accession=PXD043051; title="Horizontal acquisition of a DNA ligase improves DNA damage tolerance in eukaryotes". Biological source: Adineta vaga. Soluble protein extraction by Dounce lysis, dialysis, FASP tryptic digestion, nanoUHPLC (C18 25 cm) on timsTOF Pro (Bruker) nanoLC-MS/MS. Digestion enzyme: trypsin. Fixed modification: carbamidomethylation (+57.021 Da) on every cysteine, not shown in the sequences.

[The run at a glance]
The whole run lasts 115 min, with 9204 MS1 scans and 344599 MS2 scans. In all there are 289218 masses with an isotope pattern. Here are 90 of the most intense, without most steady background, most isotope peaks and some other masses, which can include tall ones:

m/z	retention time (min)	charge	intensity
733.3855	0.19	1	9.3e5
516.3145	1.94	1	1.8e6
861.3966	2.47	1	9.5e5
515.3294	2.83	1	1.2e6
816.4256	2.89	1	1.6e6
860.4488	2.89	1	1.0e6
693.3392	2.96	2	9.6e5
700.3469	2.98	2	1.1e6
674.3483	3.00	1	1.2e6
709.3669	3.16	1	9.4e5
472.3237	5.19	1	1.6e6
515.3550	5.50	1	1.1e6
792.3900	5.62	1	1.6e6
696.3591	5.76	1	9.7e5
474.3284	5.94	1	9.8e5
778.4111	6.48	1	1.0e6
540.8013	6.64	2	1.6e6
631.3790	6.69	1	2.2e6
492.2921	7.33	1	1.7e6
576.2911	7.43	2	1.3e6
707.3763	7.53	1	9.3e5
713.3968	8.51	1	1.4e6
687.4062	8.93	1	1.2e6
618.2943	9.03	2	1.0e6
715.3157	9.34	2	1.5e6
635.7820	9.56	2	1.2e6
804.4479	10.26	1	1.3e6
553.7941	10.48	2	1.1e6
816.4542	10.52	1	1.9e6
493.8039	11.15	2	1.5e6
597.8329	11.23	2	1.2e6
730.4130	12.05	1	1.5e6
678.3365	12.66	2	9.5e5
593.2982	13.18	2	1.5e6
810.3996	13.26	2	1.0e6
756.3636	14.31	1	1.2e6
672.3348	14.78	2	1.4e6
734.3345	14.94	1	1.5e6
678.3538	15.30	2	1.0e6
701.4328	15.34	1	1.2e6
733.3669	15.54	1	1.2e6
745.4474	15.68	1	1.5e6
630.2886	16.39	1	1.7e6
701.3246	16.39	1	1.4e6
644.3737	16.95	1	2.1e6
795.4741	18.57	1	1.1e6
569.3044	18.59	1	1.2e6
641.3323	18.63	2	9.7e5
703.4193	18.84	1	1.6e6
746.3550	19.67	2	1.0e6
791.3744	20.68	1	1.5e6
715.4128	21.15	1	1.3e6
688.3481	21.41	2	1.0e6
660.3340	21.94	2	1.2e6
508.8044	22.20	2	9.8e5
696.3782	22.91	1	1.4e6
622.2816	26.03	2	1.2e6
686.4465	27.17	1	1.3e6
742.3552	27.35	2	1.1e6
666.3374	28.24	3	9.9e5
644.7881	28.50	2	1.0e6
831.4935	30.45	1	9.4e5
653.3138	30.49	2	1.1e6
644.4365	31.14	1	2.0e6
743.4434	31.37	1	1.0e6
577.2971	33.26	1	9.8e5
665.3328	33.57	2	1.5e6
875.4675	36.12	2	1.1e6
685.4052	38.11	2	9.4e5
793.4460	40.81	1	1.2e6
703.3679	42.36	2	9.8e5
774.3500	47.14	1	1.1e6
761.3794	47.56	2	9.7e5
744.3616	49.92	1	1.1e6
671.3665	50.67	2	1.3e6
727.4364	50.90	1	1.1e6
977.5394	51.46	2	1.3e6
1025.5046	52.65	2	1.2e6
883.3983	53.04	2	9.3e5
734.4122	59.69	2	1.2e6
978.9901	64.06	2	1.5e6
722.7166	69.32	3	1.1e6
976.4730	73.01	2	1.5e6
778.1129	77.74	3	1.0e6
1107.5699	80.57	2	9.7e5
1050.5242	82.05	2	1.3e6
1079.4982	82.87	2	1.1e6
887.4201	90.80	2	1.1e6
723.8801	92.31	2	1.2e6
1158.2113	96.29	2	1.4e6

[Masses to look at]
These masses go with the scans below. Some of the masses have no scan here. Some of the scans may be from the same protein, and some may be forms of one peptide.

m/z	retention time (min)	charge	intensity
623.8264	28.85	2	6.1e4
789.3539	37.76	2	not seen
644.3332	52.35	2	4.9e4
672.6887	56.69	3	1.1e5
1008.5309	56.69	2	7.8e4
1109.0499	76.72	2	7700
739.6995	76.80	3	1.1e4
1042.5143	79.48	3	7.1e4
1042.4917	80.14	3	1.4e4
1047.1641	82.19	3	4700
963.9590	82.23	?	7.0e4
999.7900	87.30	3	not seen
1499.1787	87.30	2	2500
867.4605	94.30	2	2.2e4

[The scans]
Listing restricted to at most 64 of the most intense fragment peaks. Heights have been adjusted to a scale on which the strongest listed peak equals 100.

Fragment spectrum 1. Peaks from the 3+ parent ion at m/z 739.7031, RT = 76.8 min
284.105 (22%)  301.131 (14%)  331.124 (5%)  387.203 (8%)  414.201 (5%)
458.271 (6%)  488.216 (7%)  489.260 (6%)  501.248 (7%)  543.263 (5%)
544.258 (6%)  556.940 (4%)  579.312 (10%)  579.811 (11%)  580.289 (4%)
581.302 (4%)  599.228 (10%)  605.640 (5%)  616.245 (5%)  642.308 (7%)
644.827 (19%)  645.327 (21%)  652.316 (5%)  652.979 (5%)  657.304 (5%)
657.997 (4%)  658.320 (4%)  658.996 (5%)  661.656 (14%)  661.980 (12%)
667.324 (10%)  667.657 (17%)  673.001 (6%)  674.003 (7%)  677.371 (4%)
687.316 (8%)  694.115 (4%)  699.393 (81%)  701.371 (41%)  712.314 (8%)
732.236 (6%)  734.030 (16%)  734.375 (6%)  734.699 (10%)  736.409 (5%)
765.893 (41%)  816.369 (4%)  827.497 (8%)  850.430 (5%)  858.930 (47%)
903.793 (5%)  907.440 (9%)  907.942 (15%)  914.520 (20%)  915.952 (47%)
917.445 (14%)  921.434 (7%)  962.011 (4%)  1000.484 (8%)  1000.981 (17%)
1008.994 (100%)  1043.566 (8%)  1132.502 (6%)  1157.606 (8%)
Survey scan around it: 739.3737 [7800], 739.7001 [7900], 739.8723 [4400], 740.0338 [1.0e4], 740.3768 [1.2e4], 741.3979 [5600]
Best hit: TVWNWELMNESKPIWQR
P(correct): 0.99
Fragment assignments: y3 at 489.260, y5 at 699.393, y6 at 827.497, y7 at 914.520, y8 at 1043.566, y9 at 1157.606, y9 2+ at 579.312, y10 2+ at 644.827, y11 2+ at 701.371, y12 2+ at 765.893, y13 2+ at 858.930, y14 2+ at 915.952, y15 2+ at 1008.994, y15 3+ at 673.001, b3 at 387.203, b4 at 501.248, b6 at 816.369, y14-NH3 2+ at 907.440, y15-NH3 2+ at 1000.484, parent-NH3 3+ at 734.030, internal WN at 301.131, internal NES at 331.124, internal ELMN at 488.216, y9 2+ M+1 at 579.811, y10 2+ M+1 at 645.327, y14-NH3 2+ M+1 at 907.942, y15-NH3 2+ M+1 at 1000.981

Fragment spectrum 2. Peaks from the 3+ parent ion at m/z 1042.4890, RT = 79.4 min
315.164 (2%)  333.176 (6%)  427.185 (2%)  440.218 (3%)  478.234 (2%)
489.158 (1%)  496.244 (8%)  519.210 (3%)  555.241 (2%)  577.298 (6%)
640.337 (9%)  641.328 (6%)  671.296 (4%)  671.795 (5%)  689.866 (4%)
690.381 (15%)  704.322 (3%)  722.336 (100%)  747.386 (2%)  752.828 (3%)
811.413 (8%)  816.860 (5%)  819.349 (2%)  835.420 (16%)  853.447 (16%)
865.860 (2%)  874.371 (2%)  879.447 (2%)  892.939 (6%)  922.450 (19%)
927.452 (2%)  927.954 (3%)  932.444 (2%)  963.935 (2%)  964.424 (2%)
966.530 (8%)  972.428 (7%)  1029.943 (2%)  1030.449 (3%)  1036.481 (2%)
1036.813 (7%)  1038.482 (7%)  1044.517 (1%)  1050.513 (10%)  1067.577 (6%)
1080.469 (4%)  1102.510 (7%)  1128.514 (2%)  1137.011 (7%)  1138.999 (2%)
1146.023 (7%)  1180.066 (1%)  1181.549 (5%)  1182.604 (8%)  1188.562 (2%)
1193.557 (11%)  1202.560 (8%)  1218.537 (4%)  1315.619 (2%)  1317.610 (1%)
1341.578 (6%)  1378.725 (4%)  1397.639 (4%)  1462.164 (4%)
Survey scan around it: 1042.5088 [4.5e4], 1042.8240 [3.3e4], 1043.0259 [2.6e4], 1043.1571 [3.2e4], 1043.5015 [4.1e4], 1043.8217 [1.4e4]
Best hit: KGYEVLYLTDPVDQYCMQSLP[Oxidation]EFEGK
P(correct): 0.99
Fragment assignments: y3 at 333.176, y6 at 722.336, y7 at 835.420, y8 at 922.450, y9 at 1050.513, y10 at 1181.549, y11 at 1341.578, y11 2+ at 671.296, y12 2+ at 752.828, y13 2+ at 816.860, y14 2+ at 874.371, y16 2+ at 972.428, y17 2+ at 1029.943, y18 2+ at 1080.469, y19 2+ at 1137.011, y20 2+ at 1218.537, b4 at 478.234, b5 at 577.298, b6 at 690.381, b7 at 853.447, b8 at 966.530, b9 at 1067.577, b10 at 1182.604, b11 2+ at 640.337, b12 at 1378.725, b12 2+ at 689.866, b13 2+ at 747.386, b14 2+ at 811.413, b15 2+ at 892.939, b17 2+ at 1038.482, b18 2+ at 1102.510, b19 2+ at 1146.023, b20 2+ at 1202.560, y3-H2O at 315.164, y6-H2O at 704.322, y14-NH3 2+ at 865.860, y22-H2O 2+ at 1315.619, y24-NH3 2+ at 1462.164, b20-H2O 2+ at 1193.557, parent-H2O 3+ at 1036.481, parent-NH3 3+ at 1036.813, internal DPVD at 427.185, internal PVDQ at 440.218, internal P[Oxidation]EFE at 519.210, y11 2+ M+1 at 671.795, y17 2+ M+1 at 1030.449

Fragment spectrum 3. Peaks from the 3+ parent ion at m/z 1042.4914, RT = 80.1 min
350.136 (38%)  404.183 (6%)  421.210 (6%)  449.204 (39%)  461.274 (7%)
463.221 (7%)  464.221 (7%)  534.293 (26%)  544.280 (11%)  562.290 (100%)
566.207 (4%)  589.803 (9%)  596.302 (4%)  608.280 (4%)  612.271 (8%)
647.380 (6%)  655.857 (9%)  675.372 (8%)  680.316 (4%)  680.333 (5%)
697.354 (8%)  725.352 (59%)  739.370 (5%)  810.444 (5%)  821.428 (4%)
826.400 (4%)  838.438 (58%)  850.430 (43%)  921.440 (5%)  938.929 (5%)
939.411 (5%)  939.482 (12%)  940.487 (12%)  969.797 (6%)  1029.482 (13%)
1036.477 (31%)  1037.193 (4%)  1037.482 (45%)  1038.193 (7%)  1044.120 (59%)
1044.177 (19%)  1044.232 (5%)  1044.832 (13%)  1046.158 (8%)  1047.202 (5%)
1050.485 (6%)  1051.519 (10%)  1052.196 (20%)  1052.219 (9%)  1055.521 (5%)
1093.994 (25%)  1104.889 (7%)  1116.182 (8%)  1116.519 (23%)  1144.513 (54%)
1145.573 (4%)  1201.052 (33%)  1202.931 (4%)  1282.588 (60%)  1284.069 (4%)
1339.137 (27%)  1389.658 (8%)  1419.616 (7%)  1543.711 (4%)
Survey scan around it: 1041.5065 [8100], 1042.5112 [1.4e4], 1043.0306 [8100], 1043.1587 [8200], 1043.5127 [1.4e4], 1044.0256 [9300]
Best hit: GYEVLYLTDPVDQYCM[Oxidation]QSLPEFEGKK
P(correct): 0.85
Other possibilities: another sequence or form (0.15)
Fragment assignments: y4 at 461.274, y17 2+ at 1036.477, y18 2+ at 1093.994, y19 2+ at 1144.513, y20 2+ at 1201.052, y21 2+ at 1282.588, y22 2+ at 1339.137, b3 at 350.136, b4 at 449.204, b5 at 562.290, b6 at 725.352, b7 at 838.438, b8 at 939.482, y10-NH3 at 1145.573, b5-H2O at 544.280, a4 at 421.210, a5 at 534.293, a6 at 697.354, a7 at 810.444, b8 M+1 at 940.487

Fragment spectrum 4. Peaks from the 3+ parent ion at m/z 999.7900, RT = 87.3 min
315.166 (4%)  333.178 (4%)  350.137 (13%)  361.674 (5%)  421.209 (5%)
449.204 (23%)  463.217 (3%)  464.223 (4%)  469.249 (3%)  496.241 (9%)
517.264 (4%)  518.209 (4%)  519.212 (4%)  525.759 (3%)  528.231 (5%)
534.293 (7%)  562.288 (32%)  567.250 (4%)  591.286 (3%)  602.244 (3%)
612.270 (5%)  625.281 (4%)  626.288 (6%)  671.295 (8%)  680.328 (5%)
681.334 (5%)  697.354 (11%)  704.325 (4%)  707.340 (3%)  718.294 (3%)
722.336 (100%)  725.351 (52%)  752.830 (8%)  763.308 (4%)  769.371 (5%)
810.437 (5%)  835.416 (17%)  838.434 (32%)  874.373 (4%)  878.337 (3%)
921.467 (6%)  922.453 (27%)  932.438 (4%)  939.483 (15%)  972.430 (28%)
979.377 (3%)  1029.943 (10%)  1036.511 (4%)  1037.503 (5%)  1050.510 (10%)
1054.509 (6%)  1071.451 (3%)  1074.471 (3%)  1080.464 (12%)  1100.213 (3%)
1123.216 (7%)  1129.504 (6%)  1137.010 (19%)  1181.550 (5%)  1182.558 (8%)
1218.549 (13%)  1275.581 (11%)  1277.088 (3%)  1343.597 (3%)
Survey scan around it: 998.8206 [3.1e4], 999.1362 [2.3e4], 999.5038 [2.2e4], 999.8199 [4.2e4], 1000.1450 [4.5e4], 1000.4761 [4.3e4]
Relative to scan 2, this peptide measures about 128.10 Da lighter. The peaks in common include scan 2's y11 2+, y12 2+, y14 2+, y16 2+, y17 2+, y18 2+, y19 2+ and y20 2+. Moved by the same mass: scan 2's b4 to 350.137 (b3 here), b5 to 449.204 (b4 here), b6 to 562.288 (b5 here), b7 to 725.351 (b6 here), b8 to 838.434 (b7 here).
Best hit: GYEVLYLTDPVDQYCMQSLP[Oxidation]EFEGK
P(correct): 0.99
Fragment assignments: y3 at 333.178, y6 at 722.336, y6 2+ at 361.674, y7 at 835.416, y8 at 922.453, y9 at 1050.510, y9 2+ at 525.759, y10 at 1181.550, y10 2+ at 591.286, y11 2+ at 671.295, y12 2+ at 752.830, y14 2+ at 874.373, y16 2+ at 972.430, y17 2+ at 1029.943, y18 2+ at 1080.464, y19 2+ at 1137.010, y20 2+ at 1218.549, b3 at 350.137, b4 at 449.204, b5 at 562.288, b6 at 725.351, b7 at 838.434, b8 at 939.483, b9 at 1054.509, y3-H2O at 315.166, y4-NH3 at 463.217, y6-H2O at 704.325, b6-H2O at 707.340, b8-H2O at 921.467, a4 at 421.209, a5 at 534.293, a6 at 697.354, a7 at 810.437, internal P[Oxidation]EFE at 519.212, internal PVDQYC at 763.308

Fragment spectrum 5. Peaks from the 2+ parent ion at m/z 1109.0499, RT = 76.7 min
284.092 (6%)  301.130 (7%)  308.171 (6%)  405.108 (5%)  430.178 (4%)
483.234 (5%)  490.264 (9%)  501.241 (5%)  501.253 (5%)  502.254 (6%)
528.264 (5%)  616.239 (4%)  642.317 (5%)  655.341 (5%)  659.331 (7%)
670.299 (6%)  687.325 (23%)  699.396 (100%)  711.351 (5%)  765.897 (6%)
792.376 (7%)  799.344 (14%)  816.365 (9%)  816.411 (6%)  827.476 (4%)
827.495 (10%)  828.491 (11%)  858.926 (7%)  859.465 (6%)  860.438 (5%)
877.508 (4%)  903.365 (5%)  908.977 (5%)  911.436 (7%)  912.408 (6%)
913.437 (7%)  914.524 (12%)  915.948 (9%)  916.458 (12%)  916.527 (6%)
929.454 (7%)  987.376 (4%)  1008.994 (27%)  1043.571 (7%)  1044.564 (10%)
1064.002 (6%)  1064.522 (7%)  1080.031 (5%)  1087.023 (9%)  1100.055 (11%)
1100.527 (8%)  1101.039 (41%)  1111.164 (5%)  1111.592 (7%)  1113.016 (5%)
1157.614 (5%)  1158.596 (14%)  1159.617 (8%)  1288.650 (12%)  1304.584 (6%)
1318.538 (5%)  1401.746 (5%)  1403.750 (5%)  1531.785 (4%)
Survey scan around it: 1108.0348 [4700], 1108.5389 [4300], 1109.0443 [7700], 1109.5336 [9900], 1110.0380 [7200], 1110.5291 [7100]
Same neutral mass as scan 1, in a different charge state and at about the same time. Recurring here: that scan's y6, y7, y8, y9, y12 2+, y13 2+, y14 2+ and y15 2+.
Best hit: TVWNWELMNESKPIWQR
P(correct): 0.99
Fragment assignments: y5 at 699.396, y6 at 827.495, y7 at 914.524, y8 at 1043.571, y9 at 1157.614, y10 at 1288.650, y11 at 1401.746, y12 2+ at 765.897, y13 2+ at 858.926, y14 2+ at 915.948, y15 2+ at 1008.994, b4 at 501.241, b5 at 687.325, b6 at 816.365, b7 at 929.454, b4-H2O at 483.234, b5-NH3 at 670.299, b6-NH3 at 799.344, b7-H2O at 911.436, b7-NH3 at 912.408, a5 at 659.331, parent-H2O 2+ at 1100.055, parent-NH3 2+ at 1100.527, internal WN at 301.130, y14 2+ M+1 at 916.458

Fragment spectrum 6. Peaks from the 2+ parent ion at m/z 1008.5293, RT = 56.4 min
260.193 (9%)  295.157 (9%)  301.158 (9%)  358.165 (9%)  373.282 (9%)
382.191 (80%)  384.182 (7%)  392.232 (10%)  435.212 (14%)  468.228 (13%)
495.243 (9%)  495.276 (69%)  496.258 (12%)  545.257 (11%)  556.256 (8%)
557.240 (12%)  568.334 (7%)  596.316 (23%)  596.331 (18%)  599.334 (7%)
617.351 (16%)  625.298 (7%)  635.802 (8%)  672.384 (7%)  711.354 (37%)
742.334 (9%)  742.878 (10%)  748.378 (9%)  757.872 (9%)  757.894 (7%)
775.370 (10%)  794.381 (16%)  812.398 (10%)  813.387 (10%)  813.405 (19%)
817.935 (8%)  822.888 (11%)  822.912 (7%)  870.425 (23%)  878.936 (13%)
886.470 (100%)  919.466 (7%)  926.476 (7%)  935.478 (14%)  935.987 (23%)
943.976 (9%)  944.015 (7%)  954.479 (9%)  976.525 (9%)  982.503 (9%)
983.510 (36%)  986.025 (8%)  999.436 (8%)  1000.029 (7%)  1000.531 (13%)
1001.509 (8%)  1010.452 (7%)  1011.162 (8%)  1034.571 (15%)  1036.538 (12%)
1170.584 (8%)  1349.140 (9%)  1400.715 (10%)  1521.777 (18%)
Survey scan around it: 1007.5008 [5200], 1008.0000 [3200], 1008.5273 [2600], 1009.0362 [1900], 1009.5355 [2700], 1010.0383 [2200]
Best hit: no peptide assigned

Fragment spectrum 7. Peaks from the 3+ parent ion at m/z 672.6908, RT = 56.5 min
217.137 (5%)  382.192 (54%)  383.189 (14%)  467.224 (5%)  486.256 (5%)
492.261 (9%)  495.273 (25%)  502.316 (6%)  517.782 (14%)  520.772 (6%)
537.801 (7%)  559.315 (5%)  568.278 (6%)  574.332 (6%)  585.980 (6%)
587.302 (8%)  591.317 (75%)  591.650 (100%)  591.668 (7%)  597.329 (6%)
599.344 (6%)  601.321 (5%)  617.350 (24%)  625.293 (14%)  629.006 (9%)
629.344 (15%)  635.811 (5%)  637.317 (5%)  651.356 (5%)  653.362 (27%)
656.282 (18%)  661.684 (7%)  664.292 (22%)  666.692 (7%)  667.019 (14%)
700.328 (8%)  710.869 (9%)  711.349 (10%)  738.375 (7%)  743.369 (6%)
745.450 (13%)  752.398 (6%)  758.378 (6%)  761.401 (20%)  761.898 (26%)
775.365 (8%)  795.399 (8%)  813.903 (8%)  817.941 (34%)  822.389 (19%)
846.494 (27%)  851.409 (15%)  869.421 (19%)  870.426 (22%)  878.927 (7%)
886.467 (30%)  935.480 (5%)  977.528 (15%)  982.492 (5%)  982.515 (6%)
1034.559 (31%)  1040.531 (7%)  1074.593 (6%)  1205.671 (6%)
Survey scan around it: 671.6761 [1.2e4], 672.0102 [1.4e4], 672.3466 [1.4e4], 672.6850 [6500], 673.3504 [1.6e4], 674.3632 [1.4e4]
Best hit: unidentified

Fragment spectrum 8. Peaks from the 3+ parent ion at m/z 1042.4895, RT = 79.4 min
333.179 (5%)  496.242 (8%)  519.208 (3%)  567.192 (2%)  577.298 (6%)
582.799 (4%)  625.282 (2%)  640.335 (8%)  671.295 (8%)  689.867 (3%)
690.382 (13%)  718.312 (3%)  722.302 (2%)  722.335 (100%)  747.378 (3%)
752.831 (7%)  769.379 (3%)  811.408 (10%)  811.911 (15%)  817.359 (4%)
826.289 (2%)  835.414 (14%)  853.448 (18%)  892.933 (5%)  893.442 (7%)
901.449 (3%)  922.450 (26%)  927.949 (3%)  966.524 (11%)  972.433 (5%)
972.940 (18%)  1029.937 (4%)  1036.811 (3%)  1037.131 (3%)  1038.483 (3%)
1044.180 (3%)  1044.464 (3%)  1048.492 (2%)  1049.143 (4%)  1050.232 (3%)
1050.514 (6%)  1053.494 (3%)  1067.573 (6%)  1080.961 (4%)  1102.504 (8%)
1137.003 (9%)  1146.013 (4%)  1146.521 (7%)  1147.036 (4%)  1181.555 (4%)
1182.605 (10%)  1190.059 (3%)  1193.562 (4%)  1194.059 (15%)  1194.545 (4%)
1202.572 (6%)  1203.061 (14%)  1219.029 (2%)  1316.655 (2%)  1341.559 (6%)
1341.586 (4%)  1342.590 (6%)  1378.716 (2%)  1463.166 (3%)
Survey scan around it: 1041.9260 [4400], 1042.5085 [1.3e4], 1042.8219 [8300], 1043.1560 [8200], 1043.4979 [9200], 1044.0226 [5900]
The same precursor as scan 2 and at about the same time. Shared peaks include scan 2's y9, y10, y11, y11 2+, y12 2+, y16 2+, y17 2+ and y19 2+.
Best hit: KGYEVLYLTDPVDQYCMQSLP[Oxidation]EFEGK
P(correct): 0.99
Fragment assignments: y3 at 333.179, y6 at 722.335, y7 at 835.414, y8 at 922.450, y9 at 1050.514, y10 at 1181.555, y11 at 1341.586, y11 2+ at 671.295, y12 2+ at 752.831, y16 2+ at 972.433, y17 2+ at 1029.937, y19 2+ at 1137.003, b5 at 577.298, b6 at 690.382, b7 at 853.448, b8 at 966.524, b9 at 1067.573, b10 at 1182.605, b11 2+ at 640.335, b12 at 1378.716, b12 2+ at 689.867, b13 2+ at 747.378, b14 2+ at 811.408, b15 2+ at 892.933, b16 2+ at 972.940, b17 2+ at 1038.483, b18 2+ at 1102.504, b19 2+ at 1146.013, b20 2+ at 1202.572, b10-H2O 2+ at 582.799, b20-H2O 2+ at 1193.562, b20-NH3 2+ at 1194.059, parent-NH3 3+ at 1036.811, internal P[Oxidation]EFE at 519.208, b14 2+ M+1 at 811.911, b15 2+ M+1 at 893.442, b19 2+ M+1 at 1146.521

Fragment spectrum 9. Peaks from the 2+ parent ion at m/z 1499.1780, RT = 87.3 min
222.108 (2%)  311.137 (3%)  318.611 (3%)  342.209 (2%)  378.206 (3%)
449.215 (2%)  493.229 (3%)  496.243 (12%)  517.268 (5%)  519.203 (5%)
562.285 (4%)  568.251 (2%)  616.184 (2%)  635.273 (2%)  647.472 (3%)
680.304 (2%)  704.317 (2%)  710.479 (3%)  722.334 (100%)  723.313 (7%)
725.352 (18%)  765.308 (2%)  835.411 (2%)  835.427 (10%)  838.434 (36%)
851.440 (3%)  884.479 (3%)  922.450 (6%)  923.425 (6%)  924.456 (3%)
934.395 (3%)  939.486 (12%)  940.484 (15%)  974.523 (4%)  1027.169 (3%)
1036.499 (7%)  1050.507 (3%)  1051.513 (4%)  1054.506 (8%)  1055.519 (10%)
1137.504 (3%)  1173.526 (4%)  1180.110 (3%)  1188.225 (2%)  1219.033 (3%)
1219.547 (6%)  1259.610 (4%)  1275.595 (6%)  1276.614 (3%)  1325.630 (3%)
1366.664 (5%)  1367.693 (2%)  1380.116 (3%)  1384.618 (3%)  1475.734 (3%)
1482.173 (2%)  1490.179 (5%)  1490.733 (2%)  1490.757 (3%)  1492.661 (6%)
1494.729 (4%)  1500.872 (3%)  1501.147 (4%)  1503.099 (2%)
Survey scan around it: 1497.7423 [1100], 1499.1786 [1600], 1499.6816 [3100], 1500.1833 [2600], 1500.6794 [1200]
Same neutral mass and time as scan 4, whose b6, b7, b8, b9, y6, y7, y8 and y9 are here too. So it is probably the same peptide, though this scan can't settle it alone.
Best hit: unassigned

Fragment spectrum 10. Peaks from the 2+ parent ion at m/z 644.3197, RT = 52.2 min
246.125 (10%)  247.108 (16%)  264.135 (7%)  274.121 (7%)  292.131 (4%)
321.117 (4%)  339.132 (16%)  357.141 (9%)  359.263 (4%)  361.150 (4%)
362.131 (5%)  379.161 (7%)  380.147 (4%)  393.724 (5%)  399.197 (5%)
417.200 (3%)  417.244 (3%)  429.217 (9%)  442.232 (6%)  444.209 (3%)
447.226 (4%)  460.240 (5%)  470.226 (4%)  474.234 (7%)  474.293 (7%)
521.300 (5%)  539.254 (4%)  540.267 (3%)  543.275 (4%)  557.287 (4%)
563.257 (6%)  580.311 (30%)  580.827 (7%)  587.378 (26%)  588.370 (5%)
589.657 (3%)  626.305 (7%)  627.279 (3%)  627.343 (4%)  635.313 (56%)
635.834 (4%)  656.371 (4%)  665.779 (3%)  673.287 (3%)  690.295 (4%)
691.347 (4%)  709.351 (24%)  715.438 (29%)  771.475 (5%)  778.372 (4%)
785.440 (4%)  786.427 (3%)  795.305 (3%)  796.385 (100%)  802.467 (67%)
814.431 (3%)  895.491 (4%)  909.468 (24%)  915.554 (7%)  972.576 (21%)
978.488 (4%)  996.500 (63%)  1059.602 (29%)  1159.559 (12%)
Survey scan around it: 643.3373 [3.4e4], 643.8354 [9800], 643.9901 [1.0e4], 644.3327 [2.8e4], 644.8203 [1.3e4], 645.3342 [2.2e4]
Best hit: QYSLSEYIER
P(correct): 0.99
Fragment assignments: y3 at 417.244, y4 at 580.311, y5 at 709.351, y6 at 796.385, y7 at 909.468, y8 at 996.500, y9 at 1159.559, b2 at 292.131, b3 at 379.161, y5-H2O at 691.347, y6-H2O at 778.372, y8-H2O at 978.488, b2-H2O at 274.121, b3-H2O at 361.150, b3-NH3 at 362.131, b4-H2O at 474.234, a2 at 264.135, parent-H2O 2+ at 635.313, internal SEY at 380.147, internal SLSE at 417.200

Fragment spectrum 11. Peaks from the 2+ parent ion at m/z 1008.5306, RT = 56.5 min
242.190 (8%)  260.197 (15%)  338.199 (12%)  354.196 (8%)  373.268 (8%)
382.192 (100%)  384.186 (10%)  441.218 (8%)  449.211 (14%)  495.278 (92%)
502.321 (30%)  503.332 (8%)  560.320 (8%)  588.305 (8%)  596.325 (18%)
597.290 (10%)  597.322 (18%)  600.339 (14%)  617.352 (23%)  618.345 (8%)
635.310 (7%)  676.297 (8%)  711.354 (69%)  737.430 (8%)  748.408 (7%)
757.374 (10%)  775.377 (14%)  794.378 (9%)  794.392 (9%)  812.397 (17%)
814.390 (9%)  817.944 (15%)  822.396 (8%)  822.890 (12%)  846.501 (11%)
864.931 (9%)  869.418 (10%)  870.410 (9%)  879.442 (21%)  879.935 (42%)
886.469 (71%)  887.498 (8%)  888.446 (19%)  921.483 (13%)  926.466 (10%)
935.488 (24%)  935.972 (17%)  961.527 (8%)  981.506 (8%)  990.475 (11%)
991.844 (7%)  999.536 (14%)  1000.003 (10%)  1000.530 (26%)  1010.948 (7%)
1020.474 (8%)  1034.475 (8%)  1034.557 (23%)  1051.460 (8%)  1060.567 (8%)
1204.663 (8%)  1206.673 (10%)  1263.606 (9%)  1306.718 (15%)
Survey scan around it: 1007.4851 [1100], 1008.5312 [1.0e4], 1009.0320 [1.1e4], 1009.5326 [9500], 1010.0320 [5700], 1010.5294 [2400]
Best hit: not identified

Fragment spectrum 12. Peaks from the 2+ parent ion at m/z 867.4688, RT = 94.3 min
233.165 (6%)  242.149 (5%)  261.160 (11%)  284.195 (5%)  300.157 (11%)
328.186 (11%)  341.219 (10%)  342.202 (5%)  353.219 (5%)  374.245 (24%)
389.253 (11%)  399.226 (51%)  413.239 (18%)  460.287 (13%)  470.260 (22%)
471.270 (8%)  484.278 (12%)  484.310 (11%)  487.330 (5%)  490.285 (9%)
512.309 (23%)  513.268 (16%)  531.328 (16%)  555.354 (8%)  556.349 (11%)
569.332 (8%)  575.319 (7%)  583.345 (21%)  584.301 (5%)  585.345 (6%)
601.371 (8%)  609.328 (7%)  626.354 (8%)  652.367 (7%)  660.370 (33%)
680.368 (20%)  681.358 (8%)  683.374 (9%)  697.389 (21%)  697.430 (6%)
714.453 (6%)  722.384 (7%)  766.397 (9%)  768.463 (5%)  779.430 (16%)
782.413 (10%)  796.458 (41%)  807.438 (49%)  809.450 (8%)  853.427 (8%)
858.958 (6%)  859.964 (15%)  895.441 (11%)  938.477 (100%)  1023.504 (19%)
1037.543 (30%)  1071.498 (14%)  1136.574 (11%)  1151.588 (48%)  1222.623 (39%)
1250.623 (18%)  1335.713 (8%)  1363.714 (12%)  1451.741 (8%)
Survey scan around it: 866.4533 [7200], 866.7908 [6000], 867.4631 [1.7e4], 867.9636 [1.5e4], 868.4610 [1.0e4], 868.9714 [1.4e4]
Best hit: no reliable match

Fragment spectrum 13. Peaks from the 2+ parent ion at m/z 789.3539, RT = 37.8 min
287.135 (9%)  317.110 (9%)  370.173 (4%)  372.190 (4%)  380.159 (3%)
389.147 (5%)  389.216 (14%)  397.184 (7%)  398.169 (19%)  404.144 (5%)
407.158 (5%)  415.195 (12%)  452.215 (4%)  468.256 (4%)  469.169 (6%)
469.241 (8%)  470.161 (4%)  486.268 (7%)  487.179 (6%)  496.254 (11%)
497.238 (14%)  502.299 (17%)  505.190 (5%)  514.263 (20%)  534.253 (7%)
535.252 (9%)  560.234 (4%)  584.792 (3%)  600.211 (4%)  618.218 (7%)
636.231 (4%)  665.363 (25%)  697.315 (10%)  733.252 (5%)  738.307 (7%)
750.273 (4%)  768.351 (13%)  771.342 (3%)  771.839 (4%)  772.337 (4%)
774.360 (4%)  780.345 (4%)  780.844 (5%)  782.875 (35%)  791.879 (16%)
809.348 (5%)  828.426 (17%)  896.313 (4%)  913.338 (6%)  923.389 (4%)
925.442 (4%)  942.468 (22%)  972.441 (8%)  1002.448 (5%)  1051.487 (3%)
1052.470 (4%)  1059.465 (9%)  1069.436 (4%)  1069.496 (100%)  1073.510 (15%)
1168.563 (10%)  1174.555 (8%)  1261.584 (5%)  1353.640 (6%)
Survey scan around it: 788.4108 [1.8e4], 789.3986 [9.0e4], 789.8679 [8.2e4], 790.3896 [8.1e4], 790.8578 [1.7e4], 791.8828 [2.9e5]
Best hit: SGGDSTMNYYLNQK
P(correct): 0.99
Fragment assignments: y3 at 389.216, y4 at 502.299, y5 at 665.363, y6 at 828.426, y7 at 942.468, y8 at 1073.510, y9 at 1174.555, y10 at 1261.584, b4 at 317.110, b5 at 404.144, b6 at 505.190, b7 at 636.231, b8 at 750.273, b9 at 913.338, y3-NH3 at 372.190, y7-NH3 at 925.442, b6-H2O at 487.179, b7-H2O at 618.218, b8-NH3 at 733.252, b9-NH3 at 896.313, parent-H2O 2+ at 780.345, parent-NH3 2+ at 780.844

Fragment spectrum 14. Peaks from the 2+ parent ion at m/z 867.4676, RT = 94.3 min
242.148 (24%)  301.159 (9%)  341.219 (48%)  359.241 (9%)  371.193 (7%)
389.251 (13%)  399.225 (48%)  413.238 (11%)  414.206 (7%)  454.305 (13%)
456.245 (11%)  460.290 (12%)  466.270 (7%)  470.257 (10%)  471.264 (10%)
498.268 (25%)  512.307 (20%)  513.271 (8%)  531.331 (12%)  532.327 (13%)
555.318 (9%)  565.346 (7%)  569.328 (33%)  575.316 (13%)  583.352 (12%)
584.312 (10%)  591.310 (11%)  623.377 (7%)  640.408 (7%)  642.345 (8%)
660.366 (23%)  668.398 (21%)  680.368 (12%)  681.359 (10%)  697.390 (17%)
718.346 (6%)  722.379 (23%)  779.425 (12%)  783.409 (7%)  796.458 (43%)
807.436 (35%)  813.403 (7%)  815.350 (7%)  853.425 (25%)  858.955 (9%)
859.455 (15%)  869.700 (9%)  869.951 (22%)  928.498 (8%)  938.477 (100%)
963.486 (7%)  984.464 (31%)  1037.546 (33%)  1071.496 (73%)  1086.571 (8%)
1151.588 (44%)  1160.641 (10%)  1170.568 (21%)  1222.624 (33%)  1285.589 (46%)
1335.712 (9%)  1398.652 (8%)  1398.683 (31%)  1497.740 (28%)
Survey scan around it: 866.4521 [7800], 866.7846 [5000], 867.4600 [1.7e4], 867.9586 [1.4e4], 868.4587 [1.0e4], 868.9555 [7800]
Best hit: unassigned

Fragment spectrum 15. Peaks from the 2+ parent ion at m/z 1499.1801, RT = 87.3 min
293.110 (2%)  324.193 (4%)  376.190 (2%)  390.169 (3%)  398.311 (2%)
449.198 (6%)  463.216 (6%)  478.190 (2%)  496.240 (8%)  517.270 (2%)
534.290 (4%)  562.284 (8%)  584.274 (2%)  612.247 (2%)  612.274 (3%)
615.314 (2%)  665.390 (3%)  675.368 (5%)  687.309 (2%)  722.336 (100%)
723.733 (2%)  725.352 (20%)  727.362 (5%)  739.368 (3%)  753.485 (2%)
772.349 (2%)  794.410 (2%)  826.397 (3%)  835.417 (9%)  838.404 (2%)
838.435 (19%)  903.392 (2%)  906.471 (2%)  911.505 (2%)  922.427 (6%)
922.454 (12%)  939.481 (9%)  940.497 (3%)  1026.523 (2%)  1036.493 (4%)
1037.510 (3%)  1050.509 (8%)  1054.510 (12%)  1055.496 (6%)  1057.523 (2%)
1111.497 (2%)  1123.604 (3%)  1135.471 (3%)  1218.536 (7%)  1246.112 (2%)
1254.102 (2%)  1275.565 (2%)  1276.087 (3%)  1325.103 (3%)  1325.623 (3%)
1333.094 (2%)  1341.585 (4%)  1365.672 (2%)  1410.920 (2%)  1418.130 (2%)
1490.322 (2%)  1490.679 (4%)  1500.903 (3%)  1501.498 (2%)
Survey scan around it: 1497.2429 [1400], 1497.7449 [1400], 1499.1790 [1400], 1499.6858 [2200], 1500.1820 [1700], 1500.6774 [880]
The same neutral mass as scan 4, at another charge and at about the same time. Recurring here: scan 4's b7, b8, b9, y6, y7, y8, y9 and y20 2+.
Best hit: GYEVLYLTDPVDQYCMQSLP[Oxidation]EFEGK
P(correct): 0.99
Fragment assignments: y6 at 722.336, y7 at 835.417, y8 at 922.454, y9 at 1050.509, y11 at 1341.585, y20 2+ at 1218.536, b4 at 449.198, b5 at 562.284, b6 at 725.352, b7 at 838.435, b8 at 939.481, b9 at 1054.510, b12 at 1365.672, y4-NH3 at 463.216, b9-H2O at 1036.493, a5 at 534.290, parent-NH3 2+ at 1490.679, internal P[Oxidation]EF at 390.169

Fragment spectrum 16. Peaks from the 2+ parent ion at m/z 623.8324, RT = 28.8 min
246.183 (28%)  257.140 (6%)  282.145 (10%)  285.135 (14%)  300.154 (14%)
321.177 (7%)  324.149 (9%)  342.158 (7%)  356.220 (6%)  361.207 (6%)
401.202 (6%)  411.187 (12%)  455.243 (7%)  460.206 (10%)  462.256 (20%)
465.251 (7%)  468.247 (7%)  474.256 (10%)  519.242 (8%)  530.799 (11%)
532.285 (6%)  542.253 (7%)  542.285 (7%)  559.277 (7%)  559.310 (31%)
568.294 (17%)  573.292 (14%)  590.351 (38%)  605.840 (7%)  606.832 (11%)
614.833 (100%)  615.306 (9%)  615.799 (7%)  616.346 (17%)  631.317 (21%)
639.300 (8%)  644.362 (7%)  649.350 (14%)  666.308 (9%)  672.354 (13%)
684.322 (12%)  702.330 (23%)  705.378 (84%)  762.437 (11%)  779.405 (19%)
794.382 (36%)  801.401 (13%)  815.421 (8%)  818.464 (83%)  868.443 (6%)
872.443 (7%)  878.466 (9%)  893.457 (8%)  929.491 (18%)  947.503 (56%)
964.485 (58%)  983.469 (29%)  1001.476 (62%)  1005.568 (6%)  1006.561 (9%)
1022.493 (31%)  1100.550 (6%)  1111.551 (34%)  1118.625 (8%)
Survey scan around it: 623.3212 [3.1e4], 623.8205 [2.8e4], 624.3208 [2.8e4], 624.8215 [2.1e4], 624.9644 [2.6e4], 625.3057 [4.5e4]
Best hit: EGLELDKTDVK
P(correct): 0.99
Fragment assignments: y2 at 246.183, y3 at 361.207, y4 at 462.256, y5 at 590.351, y6 at 705.378, y7 at 818.464, y8 at 947.503, y8 2+ at 474.256, y9 2+ at 530.799, y10 2+ at 559.310, b3 at 300.154, b5 at 542.285, b9 at 1001.476, b10 at 1100.550, y8-H2O at 929.491, y8-H2O 2+ at 465.251, b3-H2O at 282.145, b4-H2O at 411.187, b6-H2O at 639.300, b8-H2O at 868.443, b9-H2O at 983.469, parent-H2O 2+ at 614.833, internal LEL at 356.220, internal DKTD at 460.206
Likely co-fragmented peptide: HFGLYGAAEAGR [z=2] - b2 at 285.135, b3 at 342.158, b4 at 455.243, y7 at 631.317, y8 at 794.382, y10 at 964.485, y11 at 1111.551

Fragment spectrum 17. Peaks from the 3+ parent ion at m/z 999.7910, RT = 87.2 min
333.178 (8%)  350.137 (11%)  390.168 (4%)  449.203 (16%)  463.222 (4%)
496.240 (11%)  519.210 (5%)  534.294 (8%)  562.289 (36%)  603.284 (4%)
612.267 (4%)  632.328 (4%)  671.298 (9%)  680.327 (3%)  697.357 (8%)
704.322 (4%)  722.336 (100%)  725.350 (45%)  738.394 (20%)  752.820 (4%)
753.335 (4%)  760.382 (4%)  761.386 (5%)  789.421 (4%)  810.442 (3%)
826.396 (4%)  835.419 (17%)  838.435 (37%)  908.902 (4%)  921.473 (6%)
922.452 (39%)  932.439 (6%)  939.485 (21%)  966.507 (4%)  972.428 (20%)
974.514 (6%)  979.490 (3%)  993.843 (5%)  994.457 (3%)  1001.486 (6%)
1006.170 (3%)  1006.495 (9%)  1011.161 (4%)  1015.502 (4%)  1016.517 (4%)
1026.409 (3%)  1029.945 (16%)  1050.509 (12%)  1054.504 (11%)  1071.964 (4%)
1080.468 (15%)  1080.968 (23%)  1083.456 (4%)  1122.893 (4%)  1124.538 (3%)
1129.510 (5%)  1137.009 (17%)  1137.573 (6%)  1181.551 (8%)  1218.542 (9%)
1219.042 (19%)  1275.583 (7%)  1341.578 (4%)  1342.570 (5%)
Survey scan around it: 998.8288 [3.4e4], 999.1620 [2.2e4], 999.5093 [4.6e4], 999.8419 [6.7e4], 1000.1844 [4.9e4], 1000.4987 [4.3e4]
The same precursor as scan 4 and at about the same time. Recurring here: that scan's y10, y11 2+, y12 2+, y16 2+, y17 2+, y18 2+, y19 2+ and y20 2+.
Best hit: GYEVLYLTDPVDQYCMQSLP[Oxidation]EFEGK
P(correct): 0.99
Fragment assignments: y3 at 333.178, y6 at 722.336, y7 at 835.419, y8 at 922.452, y9 at 1050.509, y10 at 1181.551, y11 at 1341.578, y11 2+ at 671.298, y12 2+ at 752.820, y16 2+ at 972.428, y17 2+ at 1029.945, y18 2+ at 1080.468, y19 2+ at 1137.009, y20 2+ at 1218.542, b3 at 350.137, b4 at 449.203, b5 at 562.289, b6 at 725.350, b7 at 838.435, b8 at 939.485, b9 at 1054.504, y4-NH3 at 463.222, y6-H2O at 704.322, y18-NH3 2+ at 1071.964, b8-H2O at 921.473, a5 at 534.294, a6 at 697.357, a7 at 810.442, internal P[Oxidation]EF at 390.168, internal P[Oxidation]EFE at 519.210, y18 2+ M+1 at 1080.968, y20 2+ M+1 at 1219.042, y11 M+1 at 1342.570
Likely co-fragmented peptide: VILLVNTASECGYTPQLYTLQELQDK [z=3] - y5 at 632.328, y6 at 760.382, y8 at 974.514, y9 at 1137.573

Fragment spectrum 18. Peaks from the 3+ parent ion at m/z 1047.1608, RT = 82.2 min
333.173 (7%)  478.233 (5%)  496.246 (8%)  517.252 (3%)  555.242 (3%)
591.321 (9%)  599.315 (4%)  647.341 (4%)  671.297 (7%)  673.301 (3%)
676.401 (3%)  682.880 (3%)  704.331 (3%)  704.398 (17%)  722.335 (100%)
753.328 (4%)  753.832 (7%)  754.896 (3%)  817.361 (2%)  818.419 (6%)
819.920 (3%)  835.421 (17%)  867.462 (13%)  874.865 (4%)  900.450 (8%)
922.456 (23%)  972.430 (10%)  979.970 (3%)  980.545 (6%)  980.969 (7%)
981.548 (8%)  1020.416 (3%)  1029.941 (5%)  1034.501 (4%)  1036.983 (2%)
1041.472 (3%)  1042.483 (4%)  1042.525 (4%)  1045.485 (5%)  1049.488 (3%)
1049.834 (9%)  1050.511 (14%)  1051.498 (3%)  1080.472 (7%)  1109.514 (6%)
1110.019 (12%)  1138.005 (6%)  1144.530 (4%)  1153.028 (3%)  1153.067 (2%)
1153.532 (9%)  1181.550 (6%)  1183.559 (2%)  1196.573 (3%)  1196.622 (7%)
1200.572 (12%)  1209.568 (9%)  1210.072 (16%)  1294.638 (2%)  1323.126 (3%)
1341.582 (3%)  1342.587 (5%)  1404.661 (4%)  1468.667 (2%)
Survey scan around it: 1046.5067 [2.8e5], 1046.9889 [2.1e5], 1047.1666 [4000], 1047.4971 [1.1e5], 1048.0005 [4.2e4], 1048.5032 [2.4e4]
Compared with scan 8, this peptide measures about 14.01 Da heavier. The peaks in common include scan 8's y7, y8, y9, y10, y11, y11 2+, y16 2+ and y17 2+. Moved by the same mass: scan 8's b5 to 591.321, b6 to 704.398, b7 to 867.462, b8 to 980.545, b10 to 1196.622.
Best hit: K[Methyl]GYEVLYLTDPVDQYCMQSLP[Oxidation]EFEGK
P(correct): 0.90
Fragment assignments: y3 at 333.173, y6 at 722.335, y7 at 835.421, y8 at 922.456, y9 at 1050.511, y10 at 1181.550, y11 at 1341.582, y11 2+ at 671.297, y16 2+ at 972.430, y17 2+ at 1029.941, y18 2+ at 1080.472, b5 at 591.321, b6 at 704.398, b7 at 867.462, b8 at 980.545, b10 at 1196.622, b11 2+ at 647.341, b14 2+ at 818.419, b16 2+ at 979.970, b17 2+ at 1045.485, b18 2+ at 1109.514, b19 2+ at 1153.028, b20 2+ at 1209.568, b24 2+ at 1468.667, y6-H2O at 704.331, y9-NH3 2+ at 517.252, b20-H2O 2+ at 1200.572, a6 at 676.401, b18 2+ M+1 at 1110.019, b20 2+ M+1 at 1210.072

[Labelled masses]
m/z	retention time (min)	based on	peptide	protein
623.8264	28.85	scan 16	EGLELDKTDVK	Histidine kinase/HSP90-like ATPase domain-containing protein (A0A814I2G8)
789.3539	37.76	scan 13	SGGDSTMNYYLNQK	Histidine kinase/HSP90-like ATPase domain-containing protein (A0A814I2G8)
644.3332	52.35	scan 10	QYSLSEYIER	Histidine kinase/HSP90-like ATPase domain-containing protein (A0A814I2G8)
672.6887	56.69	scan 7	not assigned	-
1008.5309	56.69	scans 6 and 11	not assigned	-
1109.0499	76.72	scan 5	TVWNWELMNESKPIWQR	Histidine kinase/HSP90-like ATPase domain-containing protein (A0A814I2G8)
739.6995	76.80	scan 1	TVWNWELMNESKPIWQR	Histidine kinase/HSP90-like ATPase domain-containing protein (A0A814I2G8)
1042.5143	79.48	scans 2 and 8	KGYEVLYLTDPVDQYCMQSLP[Oxidation]EFEGK	Histidine kinase/HSP90-like ATPase domain-containing protein (A0A814I2G8)
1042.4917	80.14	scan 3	GYEVLYLTDPVDQYCM[Oxidation]QSLPEFEGKK	Histidine kinase/HSP90-like ATPase domain-containing protein (A0A814I2G8)
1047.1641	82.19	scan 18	K[Methyl]GYEVLYLTDPVDQYCMQSLP[Oxidation]EFEGK	Histidine kinase/HSP90-like ATPase domain-containing protein (A0A814I2G8)
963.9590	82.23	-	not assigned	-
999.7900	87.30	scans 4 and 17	GYEVLYLTDPVDQYCMQSLP[Oxidation]EFEGK	Histidine kinase/HSP90-like ATPase domain-containing protein (A0A814I2G8)
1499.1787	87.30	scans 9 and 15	GYEVLYLTDPVDQYCMQSLP[Oxidation]EFEGK	Histidine kinase/HSP90-like ATPase domain-containing protein (A0A814I2G8)
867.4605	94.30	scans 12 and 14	not assigned	-

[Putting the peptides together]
- Scans 1, 2, 3, 4, 5, 8, 10, 13, 15, 16, 17 and 18: 7 peptides of Histidine kinase/HSP90-like ATPase domain-containing protein (EDS130_LOCUS15770, A0A814I2G8, Adineta ricciae). These scans cover residues 346-362, 536-545, 576-602, 609-619 and 685-698 of its 818 residues.